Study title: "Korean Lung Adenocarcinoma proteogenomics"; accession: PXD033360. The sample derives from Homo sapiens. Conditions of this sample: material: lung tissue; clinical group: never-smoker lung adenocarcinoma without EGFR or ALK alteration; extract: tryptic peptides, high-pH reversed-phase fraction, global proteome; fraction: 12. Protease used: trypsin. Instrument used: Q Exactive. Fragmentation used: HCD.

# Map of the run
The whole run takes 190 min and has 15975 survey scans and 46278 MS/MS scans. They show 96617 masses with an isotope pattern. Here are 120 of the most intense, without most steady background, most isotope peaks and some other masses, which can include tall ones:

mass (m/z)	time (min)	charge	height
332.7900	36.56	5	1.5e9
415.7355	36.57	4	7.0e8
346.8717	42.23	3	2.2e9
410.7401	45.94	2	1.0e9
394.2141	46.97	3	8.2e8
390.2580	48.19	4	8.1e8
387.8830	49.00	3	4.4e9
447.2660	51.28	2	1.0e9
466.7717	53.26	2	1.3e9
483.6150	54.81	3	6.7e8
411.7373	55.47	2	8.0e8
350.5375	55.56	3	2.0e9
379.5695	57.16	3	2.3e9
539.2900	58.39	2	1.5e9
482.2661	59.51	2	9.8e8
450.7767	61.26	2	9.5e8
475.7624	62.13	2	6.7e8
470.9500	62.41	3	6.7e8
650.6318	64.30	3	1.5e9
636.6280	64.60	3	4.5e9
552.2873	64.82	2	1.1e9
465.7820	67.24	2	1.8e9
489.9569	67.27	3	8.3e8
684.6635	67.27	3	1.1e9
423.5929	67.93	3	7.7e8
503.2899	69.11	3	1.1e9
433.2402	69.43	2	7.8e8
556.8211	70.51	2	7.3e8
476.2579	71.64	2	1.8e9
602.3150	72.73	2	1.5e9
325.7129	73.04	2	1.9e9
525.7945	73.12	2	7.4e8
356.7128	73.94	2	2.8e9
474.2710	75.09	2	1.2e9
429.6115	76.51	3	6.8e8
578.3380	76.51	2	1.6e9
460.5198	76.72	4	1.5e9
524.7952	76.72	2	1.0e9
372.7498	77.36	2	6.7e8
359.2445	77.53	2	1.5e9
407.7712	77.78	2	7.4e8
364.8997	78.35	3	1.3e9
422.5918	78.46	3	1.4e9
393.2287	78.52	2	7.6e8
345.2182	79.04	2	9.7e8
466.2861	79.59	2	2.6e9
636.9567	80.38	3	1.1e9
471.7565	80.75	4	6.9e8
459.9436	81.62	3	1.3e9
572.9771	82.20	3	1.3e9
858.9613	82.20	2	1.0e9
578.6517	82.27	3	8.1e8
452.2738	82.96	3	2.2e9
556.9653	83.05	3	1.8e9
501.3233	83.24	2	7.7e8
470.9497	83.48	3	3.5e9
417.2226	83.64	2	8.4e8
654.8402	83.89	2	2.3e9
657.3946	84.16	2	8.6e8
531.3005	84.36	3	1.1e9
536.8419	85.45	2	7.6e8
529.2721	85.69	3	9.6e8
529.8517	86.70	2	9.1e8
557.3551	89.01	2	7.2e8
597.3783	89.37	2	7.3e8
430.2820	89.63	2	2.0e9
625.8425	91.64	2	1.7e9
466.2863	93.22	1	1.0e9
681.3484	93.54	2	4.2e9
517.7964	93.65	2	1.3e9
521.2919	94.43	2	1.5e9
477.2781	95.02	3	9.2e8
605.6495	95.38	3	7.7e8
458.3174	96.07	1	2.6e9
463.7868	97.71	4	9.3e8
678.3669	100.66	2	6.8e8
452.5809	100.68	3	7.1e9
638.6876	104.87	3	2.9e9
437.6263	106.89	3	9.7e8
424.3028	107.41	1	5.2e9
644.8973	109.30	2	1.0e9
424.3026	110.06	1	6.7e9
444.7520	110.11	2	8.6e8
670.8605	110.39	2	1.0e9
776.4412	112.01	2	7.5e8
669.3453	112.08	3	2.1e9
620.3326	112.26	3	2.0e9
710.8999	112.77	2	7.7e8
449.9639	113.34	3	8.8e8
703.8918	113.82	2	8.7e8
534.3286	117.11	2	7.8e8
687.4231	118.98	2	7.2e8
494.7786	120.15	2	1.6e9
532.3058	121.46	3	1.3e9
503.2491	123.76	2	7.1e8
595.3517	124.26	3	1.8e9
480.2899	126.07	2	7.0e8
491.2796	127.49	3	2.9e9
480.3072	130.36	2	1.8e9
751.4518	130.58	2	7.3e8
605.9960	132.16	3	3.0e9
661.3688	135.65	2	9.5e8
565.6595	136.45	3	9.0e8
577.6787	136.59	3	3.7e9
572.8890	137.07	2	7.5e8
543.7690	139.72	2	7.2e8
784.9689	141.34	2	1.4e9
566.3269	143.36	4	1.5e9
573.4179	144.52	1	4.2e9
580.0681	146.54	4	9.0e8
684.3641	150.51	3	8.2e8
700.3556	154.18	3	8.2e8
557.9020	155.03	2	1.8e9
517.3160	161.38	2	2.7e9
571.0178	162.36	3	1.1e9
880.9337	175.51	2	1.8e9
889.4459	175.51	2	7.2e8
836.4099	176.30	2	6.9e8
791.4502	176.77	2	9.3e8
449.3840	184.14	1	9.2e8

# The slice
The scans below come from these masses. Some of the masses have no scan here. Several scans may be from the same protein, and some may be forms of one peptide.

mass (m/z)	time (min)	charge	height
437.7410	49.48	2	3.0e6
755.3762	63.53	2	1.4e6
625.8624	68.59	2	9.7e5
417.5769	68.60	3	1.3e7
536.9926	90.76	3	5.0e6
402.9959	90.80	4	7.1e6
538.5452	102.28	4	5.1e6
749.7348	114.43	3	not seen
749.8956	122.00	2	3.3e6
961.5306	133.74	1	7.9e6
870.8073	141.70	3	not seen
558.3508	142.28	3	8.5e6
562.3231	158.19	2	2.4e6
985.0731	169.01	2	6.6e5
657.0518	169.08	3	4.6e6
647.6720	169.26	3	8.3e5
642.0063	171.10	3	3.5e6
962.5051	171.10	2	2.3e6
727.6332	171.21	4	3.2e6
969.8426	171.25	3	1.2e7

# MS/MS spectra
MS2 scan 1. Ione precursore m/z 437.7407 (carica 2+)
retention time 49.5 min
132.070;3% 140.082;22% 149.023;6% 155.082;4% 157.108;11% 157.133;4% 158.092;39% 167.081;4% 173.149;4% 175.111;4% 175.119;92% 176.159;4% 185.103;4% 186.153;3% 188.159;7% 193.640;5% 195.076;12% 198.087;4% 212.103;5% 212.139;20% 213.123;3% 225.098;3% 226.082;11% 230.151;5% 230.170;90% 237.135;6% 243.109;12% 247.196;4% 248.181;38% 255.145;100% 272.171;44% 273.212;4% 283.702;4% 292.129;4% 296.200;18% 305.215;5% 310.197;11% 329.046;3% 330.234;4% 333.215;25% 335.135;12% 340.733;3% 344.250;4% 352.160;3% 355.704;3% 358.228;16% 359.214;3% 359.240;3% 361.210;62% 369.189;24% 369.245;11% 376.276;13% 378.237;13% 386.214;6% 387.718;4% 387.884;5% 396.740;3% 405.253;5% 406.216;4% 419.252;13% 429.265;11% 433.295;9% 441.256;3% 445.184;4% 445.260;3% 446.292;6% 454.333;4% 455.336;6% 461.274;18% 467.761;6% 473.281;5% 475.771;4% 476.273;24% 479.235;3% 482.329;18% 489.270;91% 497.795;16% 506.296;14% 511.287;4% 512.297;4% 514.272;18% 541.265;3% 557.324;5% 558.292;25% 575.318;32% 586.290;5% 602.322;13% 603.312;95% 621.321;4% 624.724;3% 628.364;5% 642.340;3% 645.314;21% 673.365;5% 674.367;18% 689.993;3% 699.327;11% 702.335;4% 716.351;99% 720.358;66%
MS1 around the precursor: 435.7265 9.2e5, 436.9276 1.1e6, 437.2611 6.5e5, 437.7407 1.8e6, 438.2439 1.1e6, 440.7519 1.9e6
Peptide: (tmt)-MGAGGPR 75%
Source protein: Monocarboxylate transporter 3 (SLC16A8, O95907), if the peptide is right
Fragment annotation:
175.119,y1
272.171,y2
386.214,y4
514.272,y6
361.210,b1
489.270,b3
603.312,b5
157.108,y1-H2O
158.092,y1-NH3
255.145,y2-NH3
369.189,y4-NH3
333.215,a1
461.274,a3
575.318,a5
212.103,int(GGP)
243.109,int(GAGG)
230.170,whole tag

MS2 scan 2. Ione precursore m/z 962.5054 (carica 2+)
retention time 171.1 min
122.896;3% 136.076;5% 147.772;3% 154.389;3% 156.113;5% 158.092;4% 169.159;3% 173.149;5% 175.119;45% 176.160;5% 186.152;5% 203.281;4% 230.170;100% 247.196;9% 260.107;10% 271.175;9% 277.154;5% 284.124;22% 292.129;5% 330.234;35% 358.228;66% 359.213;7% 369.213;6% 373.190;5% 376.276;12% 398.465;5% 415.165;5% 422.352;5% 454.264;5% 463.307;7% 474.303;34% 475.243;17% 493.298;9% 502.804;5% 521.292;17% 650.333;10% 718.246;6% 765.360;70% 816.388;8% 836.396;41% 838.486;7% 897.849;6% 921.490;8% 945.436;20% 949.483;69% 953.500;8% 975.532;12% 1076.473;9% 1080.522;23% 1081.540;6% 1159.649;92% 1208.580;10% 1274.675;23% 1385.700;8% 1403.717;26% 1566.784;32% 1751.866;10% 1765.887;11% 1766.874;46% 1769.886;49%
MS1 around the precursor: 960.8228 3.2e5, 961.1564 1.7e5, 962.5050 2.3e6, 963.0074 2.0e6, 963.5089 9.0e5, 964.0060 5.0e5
Peptide: (tmt)-QYEDALMQLESVLR 99%
Source protein: Cytochrome P450 20A1 (CYP20A1, Q6UW02)
Fragment annotation:
175.119,y1
474.303,y4
975.532,y8
1159.649,y10
1274.675,y11
1403.717,y12
1566.784,y13
358.228,b1
521.292,b2
650.333,b3
765.360,b4
836.396,b5
949.483,b6
1080.522,b7
1208.580,b8
158.092,y1-NH3
271.175,y2-NH3
1385.700,y12-H2O
330.234,a1
493.298,a2
921.490,a6
953.500,prec-H2O^2+
260.107,int(MQ)
373.190,int(LMQ)
136.076,imm. Y
230.170,whole tag

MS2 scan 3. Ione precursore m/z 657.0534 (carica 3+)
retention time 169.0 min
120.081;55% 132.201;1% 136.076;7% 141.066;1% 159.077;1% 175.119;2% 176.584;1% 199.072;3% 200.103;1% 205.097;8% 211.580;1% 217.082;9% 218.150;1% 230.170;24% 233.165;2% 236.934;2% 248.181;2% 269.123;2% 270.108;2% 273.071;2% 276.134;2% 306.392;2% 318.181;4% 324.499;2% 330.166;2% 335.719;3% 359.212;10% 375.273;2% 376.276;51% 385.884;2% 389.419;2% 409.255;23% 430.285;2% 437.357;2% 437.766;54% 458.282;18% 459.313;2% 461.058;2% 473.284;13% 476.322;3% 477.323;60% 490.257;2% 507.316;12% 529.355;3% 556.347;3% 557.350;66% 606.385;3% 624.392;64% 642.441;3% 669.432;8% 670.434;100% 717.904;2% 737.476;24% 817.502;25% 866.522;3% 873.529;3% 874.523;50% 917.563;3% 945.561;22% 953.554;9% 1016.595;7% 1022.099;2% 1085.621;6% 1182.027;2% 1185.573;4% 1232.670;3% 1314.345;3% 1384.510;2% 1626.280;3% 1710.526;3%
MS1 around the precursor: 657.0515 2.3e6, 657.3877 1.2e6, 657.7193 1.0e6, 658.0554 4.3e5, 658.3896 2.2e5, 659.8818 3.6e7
Peptide: (tmt)-EVVIFGAASELFTK(tmt) 99%
Source protein: Hydroxymethylglutaryl-CoA lyase, mitochondrial (HMGCL, P35914)
Fragment annotation:
376.276,y1
477.323,y2
624.392,y3
737.476,y4
866.522,y5
953.554,y6
359.212,b1
458.282,b2
557.350,b3
670.434,b4
817.502,b5
874.523,b6
945.561,b7
1016.595,b8
1232.670,b10
459.313,y2-H2O
606.385,y3-H2O
1085.621,b9-H2O
430.285,a2
529.355,a3
642.441,a4
917.563,a7
141.066,int(AS-H2O)
159.077,int(AS)
199.072,int(SE-H2O)
200.103,int(GAA)
205.097,int(FG)
217.082,int(SE)
276.134,int(FGA)
318.181,int(IFG)
330.166,int(SEL)
120.081,imm. F
230.170,whole tag

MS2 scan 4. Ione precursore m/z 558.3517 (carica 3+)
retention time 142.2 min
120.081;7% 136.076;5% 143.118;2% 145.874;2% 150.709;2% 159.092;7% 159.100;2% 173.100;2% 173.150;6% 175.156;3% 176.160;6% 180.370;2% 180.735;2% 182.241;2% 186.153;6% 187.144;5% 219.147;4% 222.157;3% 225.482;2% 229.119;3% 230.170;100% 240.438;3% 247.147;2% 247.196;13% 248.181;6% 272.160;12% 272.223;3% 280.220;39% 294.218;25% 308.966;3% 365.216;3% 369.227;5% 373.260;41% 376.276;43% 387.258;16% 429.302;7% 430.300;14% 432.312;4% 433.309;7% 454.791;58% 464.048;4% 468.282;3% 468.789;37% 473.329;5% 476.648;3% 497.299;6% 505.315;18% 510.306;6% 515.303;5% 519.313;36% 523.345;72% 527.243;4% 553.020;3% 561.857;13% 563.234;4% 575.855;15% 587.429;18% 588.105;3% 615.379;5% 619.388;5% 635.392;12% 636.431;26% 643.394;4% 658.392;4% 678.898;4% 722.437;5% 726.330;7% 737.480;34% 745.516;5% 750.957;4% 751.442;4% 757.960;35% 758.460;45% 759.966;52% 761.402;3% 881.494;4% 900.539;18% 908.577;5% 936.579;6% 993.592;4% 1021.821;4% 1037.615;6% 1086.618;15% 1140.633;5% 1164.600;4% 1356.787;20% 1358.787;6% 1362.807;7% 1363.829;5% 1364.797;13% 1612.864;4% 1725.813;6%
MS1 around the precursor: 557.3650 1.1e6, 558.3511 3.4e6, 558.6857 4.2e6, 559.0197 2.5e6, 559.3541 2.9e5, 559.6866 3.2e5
Peptide: (tmt)-K(tmt)WYTIFK(tmt) 99%
Source protein: Ubiquitin-like protein 5 (UBL5, Q9BZL1)
Fragment annotation:
376.276,y1
523.345,y2
636.431,y3
737.480,y4
900.539,y5
1086.618,y6
587.429,b1
294.218,b1^2+
387.258,b2^2+
936.579,b3
468.789,b3^2+
1037.615,b4
519.313,b4^2+
575.855,b5^2+
510.306,b4-H2O^2+
745.516,a2
908.577,a3
120.081,imm. F
136.076,imm. Y
159.092,imm. W
230.170,whole tag

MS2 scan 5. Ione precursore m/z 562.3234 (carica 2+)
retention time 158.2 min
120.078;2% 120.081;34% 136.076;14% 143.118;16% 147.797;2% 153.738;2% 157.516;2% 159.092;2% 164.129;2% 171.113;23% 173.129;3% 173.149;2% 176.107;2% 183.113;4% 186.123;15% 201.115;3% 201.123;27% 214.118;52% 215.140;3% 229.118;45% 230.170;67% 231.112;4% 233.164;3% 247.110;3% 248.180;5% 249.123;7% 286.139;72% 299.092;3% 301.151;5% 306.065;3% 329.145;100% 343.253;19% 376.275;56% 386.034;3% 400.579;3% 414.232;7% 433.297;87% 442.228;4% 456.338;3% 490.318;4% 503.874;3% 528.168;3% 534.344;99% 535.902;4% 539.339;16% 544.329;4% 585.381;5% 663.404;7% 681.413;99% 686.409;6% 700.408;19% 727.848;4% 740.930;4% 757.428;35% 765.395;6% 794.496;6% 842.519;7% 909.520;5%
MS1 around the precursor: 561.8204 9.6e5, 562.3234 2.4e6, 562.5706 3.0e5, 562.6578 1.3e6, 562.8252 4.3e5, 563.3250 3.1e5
Peptide: not identified

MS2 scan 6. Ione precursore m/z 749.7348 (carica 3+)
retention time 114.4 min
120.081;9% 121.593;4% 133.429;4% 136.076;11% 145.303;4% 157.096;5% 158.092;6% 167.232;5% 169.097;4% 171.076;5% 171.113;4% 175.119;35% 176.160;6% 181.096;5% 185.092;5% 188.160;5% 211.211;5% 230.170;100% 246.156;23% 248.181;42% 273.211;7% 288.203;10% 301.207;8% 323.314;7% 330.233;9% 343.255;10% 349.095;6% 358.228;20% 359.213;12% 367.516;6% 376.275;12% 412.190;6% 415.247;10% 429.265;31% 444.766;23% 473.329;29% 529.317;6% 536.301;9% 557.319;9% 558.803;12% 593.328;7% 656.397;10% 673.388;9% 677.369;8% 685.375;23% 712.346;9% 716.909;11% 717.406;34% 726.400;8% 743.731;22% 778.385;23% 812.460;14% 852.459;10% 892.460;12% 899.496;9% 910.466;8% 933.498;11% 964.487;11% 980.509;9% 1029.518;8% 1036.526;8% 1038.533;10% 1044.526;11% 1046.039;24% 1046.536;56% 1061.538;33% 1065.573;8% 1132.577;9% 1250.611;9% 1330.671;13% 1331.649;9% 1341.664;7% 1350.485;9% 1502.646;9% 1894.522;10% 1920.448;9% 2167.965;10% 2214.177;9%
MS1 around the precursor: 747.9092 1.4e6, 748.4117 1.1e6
Peptide: (tmt)-QAPFRSPTAPSVFSPTGNR picked at isotope +1 99%
Source protein: Negative elongation factor A (NELFA, Q9H3P2)
Fragment annotation:
175.119,y1
778.385,y7
964.487,y9
1061.538,y10
1132.577,y11
1330.671,y13
358.228,b1
429.265,b2
673.388,b4
415.247,b5^2+
593.328,b9^2+
685.375,b11^2+
158.092,y1-NH3
812.460,b5-NH3
899.496,b6-NH3
726.400,b12-NH3^2+
330.233,a1
743.731,prec-NH3^3+
120.081,imm. F
230.170,whole tag

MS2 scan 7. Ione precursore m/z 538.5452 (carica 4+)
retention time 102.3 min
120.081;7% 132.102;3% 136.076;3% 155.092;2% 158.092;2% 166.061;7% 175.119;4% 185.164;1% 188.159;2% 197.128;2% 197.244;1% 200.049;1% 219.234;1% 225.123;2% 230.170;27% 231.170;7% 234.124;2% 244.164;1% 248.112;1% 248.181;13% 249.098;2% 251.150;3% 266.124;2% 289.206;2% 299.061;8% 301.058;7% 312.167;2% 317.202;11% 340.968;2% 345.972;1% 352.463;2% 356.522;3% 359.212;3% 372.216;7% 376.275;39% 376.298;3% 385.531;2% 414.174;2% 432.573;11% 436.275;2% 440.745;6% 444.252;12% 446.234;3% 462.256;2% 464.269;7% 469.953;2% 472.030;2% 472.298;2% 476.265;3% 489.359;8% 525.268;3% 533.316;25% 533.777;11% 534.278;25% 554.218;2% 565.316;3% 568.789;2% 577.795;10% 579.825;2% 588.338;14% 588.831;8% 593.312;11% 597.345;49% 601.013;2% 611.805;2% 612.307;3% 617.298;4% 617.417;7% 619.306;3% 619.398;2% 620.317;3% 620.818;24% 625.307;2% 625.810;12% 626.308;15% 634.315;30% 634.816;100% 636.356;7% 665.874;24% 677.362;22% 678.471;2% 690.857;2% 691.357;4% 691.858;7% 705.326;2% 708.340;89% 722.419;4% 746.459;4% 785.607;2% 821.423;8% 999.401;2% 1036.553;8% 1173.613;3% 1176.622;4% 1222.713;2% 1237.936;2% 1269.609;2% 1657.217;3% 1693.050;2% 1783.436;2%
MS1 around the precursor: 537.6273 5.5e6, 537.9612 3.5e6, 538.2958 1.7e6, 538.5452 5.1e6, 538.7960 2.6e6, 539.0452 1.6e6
Peptide: (tmt)-SFEDIHQYREQIK(tmt) 99%
Source protein: GTPase HRas (HRAS, P01112)
Fragment annotation:
376.275,y1
489.359,y2
617.417,y3
746.459,y4
533.316,y6^2+
597.345,y7^2+
665.874,y8^2+
444.252,y8^3+
722.419,y9^2+
317.202,b1
464.269,b2
593.312,b3
708.340,b4
821.423,b5
625.307,b8^2+
588.338,y7-H2O^2+
588.831,y7-NH3^2+
289.206,a1
436.275,a2
565.316,a3
251.150,int(IH)
266.124,int(HQ)
120.081,imm. F
136.076,imm. Y
230.170,whole tag

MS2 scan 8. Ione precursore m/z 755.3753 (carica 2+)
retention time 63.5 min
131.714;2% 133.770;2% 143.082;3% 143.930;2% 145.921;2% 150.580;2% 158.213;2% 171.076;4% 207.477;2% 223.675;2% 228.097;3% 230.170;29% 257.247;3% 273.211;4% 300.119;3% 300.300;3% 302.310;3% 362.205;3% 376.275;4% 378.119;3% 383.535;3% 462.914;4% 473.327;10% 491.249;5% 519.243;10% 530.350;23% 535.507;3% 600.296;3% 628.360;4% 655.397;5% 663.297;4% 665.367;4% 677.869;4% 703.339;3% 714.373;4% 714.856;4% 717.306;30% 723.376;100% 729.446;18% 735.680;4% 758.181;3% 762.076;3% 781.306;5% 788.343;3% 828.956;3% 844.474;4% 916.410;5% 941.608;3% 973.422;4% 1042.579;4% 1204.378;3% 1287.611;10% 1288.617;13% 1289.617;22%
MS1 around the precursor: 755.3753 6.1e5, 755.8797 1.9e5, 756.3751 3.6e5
Peptide: (tmt)-C(cam)EM(ox)DAQGPK(tmt) 99%
Source protein: Testin (TES, Q9UGI8)
Fragment annotation:
376.275,y1
473.327,y2
530.350,y3
729.446,y5
844.474,y6
519.243,b2
781.306,b4
717.306,b4-CH4SO
788.343,b5-CH4SO
916.410,b6-CH4SO
973.422,b7-CH4SO
362.205,a1
491.249,a2
723.376,prec-CH4SO^2+
230.170,whole tag

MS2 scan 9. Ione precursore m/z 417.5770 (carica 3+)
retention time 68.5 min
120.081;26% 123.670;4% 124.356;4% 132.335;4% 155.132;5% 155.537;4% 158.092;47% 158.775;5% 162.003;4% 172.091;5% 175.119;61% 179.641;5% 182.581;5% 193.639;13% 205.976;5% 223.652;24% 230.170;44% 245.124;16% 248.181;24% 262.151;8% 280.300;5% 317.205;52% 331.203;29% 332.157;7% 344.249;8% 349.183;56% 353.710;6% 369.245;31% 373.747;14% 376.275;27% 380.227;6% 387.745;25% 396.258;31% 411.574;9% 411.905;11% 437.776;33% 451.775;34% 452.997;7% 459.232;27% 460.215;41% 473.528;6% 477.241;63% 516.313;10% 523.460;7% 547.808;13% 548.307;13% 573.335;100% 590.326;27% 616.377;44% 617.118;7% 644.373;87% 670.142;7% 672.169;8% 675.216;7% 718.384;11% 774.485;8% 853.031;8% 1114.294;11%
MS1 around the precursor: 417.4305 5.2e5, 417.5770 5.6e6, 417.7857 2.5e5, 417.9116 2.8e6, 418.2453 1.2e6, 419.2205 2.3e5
Peptide: (tmt)-RFGALQSSR 99%
Source protein: Pyruvate dehydrogenase phosphatase regulatory subunit, mitochondrial (PDPR, Q8NCN5)
Fragment annotation:
175.119,y1
262.151,y2
349.183,y3
477.241,y4
590.326,y5
718.384,y7
193.639,b1^2+
331.203,b4^2+
774.485,b5
387.745,b5^2+
451.775,b6^2+
158.092,y1-NH3
245.124,y2-NH3
332.157,y3-NH3
459.232,y4-H2O
460.215,y4-NH3
516.313,b2-NH3
573.335,b3-NH3
644.373,b4-NH3
411.574,prec-H2O^3+
411.905,prec-NH3^3+
120.081,imm. F
230.170,whole tag

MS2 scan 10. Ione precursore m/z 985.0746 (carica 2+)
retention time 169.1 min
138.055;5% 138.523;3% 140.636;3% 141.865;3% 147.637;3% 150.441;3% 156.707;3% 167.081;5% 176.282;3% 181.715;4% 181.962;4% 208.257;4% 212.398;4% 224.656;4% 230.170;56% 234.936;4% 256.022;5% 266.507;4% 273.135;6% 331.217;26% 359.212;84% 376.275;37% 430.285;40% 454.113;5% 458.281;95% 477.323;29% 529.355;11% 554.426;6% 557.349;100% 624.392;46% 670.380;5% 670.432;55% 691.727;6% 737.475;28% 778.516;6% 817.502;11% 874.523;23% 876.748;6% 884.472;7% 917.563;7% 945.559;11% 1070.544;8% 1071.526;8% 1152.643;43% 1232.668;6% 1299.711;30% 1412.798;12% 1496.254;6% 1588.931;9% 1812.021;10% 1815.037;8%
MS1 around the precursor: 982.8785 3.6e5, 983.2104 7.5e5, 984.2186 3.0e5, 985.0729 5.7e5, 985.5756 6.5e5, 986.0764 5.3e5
Same neutral mass as scan 3, in a different charge state and at about the same time. Shared peaks include that scan's b5, b6, b7, b10, y1, y2, y3 and y4.
Peptide: (tmt)-EVVIFGAASELFTK(tmt) 99%
Source protein: Hydroxymethylglutaryl-CoA lyase, mitochondrial (HMGCL, P35914)
Fragment annotation:
376.275,y1
477.323,y2
624.392,y3
737.475,y4
1152.643,y9
1299.711,y10
1412.798,y11
359.212,b1
458.281,b2
557.349,b3
670.432,b4
817.502,b5
874.523,b6
945.559,b7
1232.668,b10
331.217,a1
430.285,a2
529.355,a3
917.563,a7
230.170,whole tag

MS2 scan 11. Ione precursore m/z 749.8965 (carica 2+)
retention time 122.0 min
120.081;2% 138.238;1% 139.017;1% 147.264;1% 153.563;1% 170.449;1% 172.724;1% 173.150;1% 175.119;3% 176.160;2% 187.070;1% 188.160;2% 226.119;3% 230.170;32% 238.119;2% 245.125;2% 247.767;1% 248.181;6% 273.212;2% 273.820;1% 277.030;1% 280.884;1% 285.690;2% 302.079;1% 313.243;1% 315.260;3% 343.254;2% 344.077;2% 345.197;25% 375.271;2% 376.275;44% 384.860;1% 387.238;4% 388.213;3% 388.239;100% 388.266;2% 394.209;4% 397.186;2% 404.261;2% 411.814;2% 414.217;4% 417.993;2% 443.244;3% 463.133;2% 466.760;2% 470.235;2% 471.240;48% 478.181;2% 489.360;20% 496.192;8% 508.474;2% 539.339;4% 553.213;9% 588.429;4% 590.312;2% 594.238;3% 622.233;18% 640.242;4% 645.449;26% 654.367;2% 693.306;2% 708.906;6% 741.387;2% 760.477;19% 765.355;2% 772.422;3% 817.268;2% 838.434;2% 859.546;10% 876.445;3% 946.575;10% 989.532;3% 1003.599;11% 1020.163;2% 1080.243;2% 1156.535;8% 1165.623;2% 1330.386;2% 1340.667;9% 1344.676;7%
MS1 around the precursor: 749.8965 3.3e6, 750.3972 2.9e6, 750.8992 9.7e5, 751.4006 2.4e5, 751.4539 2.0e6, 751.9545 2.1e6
Peptide: (tmt)-DC(triox)GSVDGVIK(tmt) 90%
Source protein: NPC intracellular cholesterol transporter 2 (NPC2, P61916)
Fragment annotation:
376.275,y1
489.360,y2
588.429,y3
645.449,y4
760.477,y5
859.546,y6
946.575,y7
1003.599,y8
345.197,b1
496.192,b2
553.213,b3
640.242,b4
478.181,b2-H2O
622.233,b4-H2O
741.387,prec-NH3^2+
230.170,whole tag

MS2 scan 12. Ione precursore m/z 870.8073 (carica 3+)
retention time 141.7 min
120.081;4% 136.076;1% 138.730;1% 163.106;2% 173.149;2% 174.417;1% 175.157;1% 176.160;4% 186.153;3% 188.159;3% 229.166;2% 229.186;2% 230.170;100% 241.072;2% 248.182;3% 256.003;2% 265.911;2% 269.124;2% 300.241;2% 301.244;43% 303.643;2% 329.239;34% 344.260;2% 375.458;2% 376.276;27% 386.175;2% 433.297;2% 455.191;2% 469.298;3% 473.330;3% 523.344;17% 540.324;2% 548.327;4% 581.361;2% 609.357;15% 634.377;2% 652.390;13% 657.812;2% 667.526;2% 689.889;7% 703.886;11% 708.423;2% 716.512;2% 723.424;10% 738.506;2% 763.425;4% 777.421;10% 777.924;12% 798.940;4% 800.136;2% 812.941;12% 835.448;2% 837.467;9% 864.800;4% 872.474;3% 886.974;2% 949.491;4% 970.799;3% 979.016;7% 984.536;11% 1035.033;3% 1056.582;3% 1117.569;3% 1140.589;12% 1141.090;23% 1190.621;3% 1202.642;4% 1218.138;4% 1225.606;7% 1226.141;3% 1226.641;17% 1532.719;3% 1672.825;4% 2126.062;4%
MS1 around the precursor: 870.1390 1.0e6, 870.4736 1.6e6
Peptide: unknown

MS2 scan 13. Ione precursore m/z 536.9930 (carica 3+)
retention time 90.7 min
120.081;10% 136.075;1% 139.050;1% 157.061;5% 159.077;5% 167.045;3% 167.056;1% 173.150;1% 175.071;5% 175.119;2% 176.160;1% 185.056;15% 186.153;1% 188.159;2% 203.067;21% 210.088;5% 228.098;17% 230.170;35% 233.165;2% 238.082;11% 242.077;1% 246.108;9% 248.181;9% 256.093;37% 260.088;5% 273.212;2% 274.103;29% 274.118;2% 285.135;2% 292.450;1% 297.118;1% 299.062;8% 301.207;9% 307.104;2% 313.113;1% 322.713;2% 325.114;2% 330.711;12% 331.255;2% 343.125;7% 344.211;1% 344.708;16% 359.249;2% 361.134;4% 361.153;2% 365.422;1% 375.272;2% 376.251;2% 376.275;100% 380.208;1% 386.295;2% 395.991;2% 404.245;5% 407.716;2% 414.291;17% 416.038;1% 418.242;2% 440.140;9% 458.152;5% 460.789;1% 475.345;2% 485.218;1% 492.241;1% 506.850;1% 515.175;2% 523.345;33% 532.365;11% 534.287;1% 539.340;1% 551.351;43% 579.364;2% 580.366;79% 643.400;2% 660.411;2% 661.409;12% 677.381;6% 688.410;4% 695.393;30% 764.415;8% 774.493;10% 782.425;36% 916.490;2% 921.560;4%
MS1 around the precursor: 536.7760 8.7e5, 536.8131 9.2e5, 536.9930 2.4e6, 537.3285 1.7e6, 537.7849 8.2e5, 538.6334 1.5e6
Peptide: (tmt)-AIHHFIEGVK(tmt) 99%
Source protein: Interferon-induced protein with tetratricopeptide repeats 2 (IFIT2, P09913)
Fragment annotation:
376.275,y1
475.345,y2
532.365,y3
661.409,y4
774.493,y5
921.560,y6
301.207,b1
414.291,b2
551.351,b3
688.410,b4
344.708,b4^2+
418.242,b5^2+
359.249,y1-NH3
643.400,y4-H2O
273.212,a1
386.295,a2
660.411,a4
120.081,imm. F
230.170,whole tag

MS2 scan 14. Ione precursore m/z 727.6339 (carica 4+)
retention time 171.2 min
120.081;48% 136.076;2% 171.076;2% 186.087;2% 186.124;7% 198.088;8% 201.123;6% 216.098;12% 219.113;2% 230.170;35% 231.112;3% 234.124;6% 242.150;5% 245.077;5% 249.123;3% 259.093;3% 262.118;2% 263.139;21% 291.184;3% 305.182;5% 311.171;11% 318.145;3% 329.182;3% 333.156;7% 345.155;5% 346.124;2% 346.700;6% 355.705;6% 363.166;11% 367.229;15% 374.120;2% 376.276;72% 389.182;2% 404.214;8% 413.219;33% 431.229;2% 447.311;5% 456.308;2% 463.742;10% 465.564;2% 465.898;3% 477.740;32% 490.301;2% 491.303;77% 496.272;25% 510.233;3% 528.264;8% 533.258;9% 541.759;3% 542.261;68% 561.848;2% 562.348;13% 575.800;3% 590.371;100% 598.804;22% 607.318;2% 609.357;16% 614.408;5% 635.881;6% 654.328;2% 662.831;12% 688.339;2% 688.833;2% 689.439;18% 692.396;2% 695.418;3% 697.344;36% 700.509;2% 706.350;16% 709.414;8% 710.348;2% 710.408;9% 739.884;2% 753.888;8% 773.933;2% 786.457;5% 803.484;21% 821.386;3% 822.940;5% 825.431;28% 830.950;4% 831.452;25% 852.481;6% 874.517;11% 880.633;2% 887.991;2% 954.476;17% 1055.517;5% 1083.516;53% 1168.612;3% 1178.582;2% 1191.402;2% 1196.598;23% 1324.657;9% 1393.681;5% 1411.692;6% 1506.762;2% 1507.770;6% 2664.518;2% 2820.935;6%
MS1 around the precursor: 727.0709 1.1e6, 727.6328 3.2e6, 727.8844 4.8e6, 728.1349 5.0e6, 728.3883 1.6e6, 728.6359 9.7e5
Peptide: (tmt)-HELTDEELQSLFTNFANVVDK(tmt) 99%
Source protein: Afamin (AFM, P43652)
Fragment annotation:
376.276,y1
491.303,y2
590.371,y3
689.439,y4
803.484,y5
874.517,y6
367.229,b1
496.272,b2
609.357,b3
305.182,b3^2+
710.408,b4
355.705,b4^2+
825.431,b5
413.219,b5^2+
954.476,b6
477.740,b6^2+
1083.516,b7
542.261,b7^2+
1196.598,b8
598.804,b8^2+
1324.657,b9
662.831,b9^2+
1411.692,b10
706.350,b10^2+
786.457,y5-NH3
692.396,b4-H2O
346.700,b4-H2O^2+
404.214,b5-H2O^2+
533.258,b7-H2O^2+
1178.582,b8-H2O
1393.681,b10-H2O
697.344,b10-H2O^2+
1506.762,b11-H2O
753.888,b11-H2O^2+
1055.517,a7
1168.612,a8
186.087,int(AN)
198.088,int(QS-H2O)
201.123,int(SL)
216.098,int(QS)
219.113,int(FA)
231.112,int(FT-H2O)
234.124,int(NF-CO)
242.150,int(LQ)
245.077,int(DE)
249.123,int(FT)
259.093,int(EE)
262.118,int(NF)
311.171,int(LQS-H2O)
329.182,int(LQS)
333.156,int(NFA)
345.155,int(FTN-H2O)
346.124,int(TDE)
363.166,int(FTN)
374.120,int(DEE)
510.233,int(FTNF)
120.081,imm. F
230.170,whole tag

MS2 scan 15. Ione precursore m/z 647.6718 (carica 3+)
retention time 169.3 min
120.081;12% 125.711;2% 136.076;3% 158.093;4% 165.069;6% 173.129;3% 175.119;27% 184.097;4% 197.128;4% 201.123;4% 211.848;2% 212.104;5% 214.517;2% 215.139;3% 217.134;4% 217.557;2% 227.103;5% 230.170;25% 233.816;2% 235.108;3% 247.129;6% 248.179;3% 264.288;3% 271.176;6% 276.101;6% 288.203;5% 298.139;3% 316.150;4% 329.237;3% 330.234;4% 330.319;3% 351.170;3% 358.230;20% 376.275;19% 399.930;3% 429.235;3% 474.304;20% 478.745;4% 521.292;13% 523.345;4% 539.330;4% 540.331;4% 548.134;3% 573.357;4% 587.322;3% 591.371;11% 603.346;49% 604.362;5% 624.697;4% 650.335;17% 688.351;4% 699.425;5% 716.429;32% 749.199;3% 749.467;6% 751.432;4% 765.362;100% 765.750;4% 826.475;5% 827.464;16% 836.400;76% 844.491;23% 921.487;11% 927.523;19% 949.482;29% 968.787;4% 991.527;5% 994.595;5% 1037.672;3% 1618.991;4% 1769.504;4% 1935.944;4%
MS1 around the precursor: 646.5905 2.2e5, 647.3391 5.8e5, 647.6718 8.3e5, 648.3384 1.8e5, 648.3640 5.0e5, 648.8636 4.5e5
Peptide: (tmt)-QYEDALM(ox)QLESVLR picked at isotope +1 99%
Source protein: Cytochrome P450 20A1 (CYP20A1, Q6UW02)
Fragment annotation:
175.119,y1
288.203,y2
474.304,y4
603.346,y5
716.429,y6
844.491,y7
991.527,y8
358.230,b1
521.292,b2
650.335,b3
765.362,b4
836.400,b5
949.482,b6
158.093,y1-NH3
271.176,y2-NH3
826.475,y7-H2O
827.464,y7-NH3
927.523,y8-CH4SO
330.234,a1
921.487,a6
276.101,int(M(ox)Q)
298.139,int(ESV-H2O)
316.150,int(ESV)
429.235,int(LESV)
136.076,imm. Y
230.170,whole tag

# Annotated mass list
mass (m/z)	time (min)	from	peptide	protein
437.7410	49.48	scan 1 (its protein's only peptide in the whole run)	(tmt)-MGAGGPR (uncertain)	SLC16A8, if the peptide is right (rests on one peptide)
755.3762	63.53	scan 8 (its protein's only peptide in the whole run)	(tmt)-C(cam)EM(ox)DAQGPK(tmt)	TES (rests on one peptide)
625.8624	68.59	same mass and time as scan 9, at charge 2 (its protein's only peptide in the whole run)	(tmt)-RFGALQSSR	PDPR (rests on one peptide)
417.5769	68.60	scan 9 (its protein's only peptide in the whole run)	(tmt)-RFGALQSSR	PDPR (rests on one peptide)
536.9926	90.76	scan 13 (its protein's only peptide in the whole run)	(tmt)-AIHHFIEGVK(tmt)	IFIT2 (rests on one peptide)
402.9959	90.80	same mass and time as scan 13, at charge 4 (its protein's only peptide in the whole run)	(tmt)-AIHHFIEGVK(tmt)	IFIT2 (rests on one peptide)
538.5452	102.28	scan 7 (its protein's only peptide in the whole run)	(tmt)-SFEDIHQYREQIK(tmt)	HRAS (rests on one peptide)
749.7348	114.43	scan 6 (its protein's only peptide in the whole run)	(tmt)-QAPFRSPTAPSVFSPTGNR picked at isotope +1	NELFA (rests on one peptide)
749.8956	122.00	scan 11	(tmt)-DC(triox)GSVDGVIK(tmt)	NPC2
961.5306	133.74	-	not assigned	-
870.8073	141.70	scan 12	not assigned	-
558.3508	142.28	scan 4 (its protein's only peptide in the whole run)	(tmt)-K(tmt)WYTIFK(tmt)	UBL5 (rests on one peptide)
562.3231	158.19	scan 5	not assigned	-
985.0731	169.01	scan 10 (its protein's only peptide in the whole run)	(tmt)-EVVIFGAASELFTK(tmt)	HMGCL (rests on one peptide)
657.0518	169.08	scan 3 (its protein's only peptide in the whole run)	(tmt)-EVVIFGAASELFTK(tmt)	HMGCL (rests on one peptide)
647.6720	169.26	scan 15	(tmt)-QYEDALM(ox)QLESVLR picked at isotope +1	CYP20A1
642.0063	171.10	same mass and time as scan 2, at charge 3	(tmt)-QYEDALMQLESVLR	CYP20A1
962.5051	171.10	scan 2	(tmt)-QYEDALMQLESVLR	CYP20A1
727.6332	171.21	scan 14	(tmt)-HELTDEELQSLFTNFANVVDK(tmt)	AFM
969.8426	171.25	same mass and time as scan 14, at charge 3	(tmt)-HELTDEELQSLFTNFANVVDK(tmt)	AFM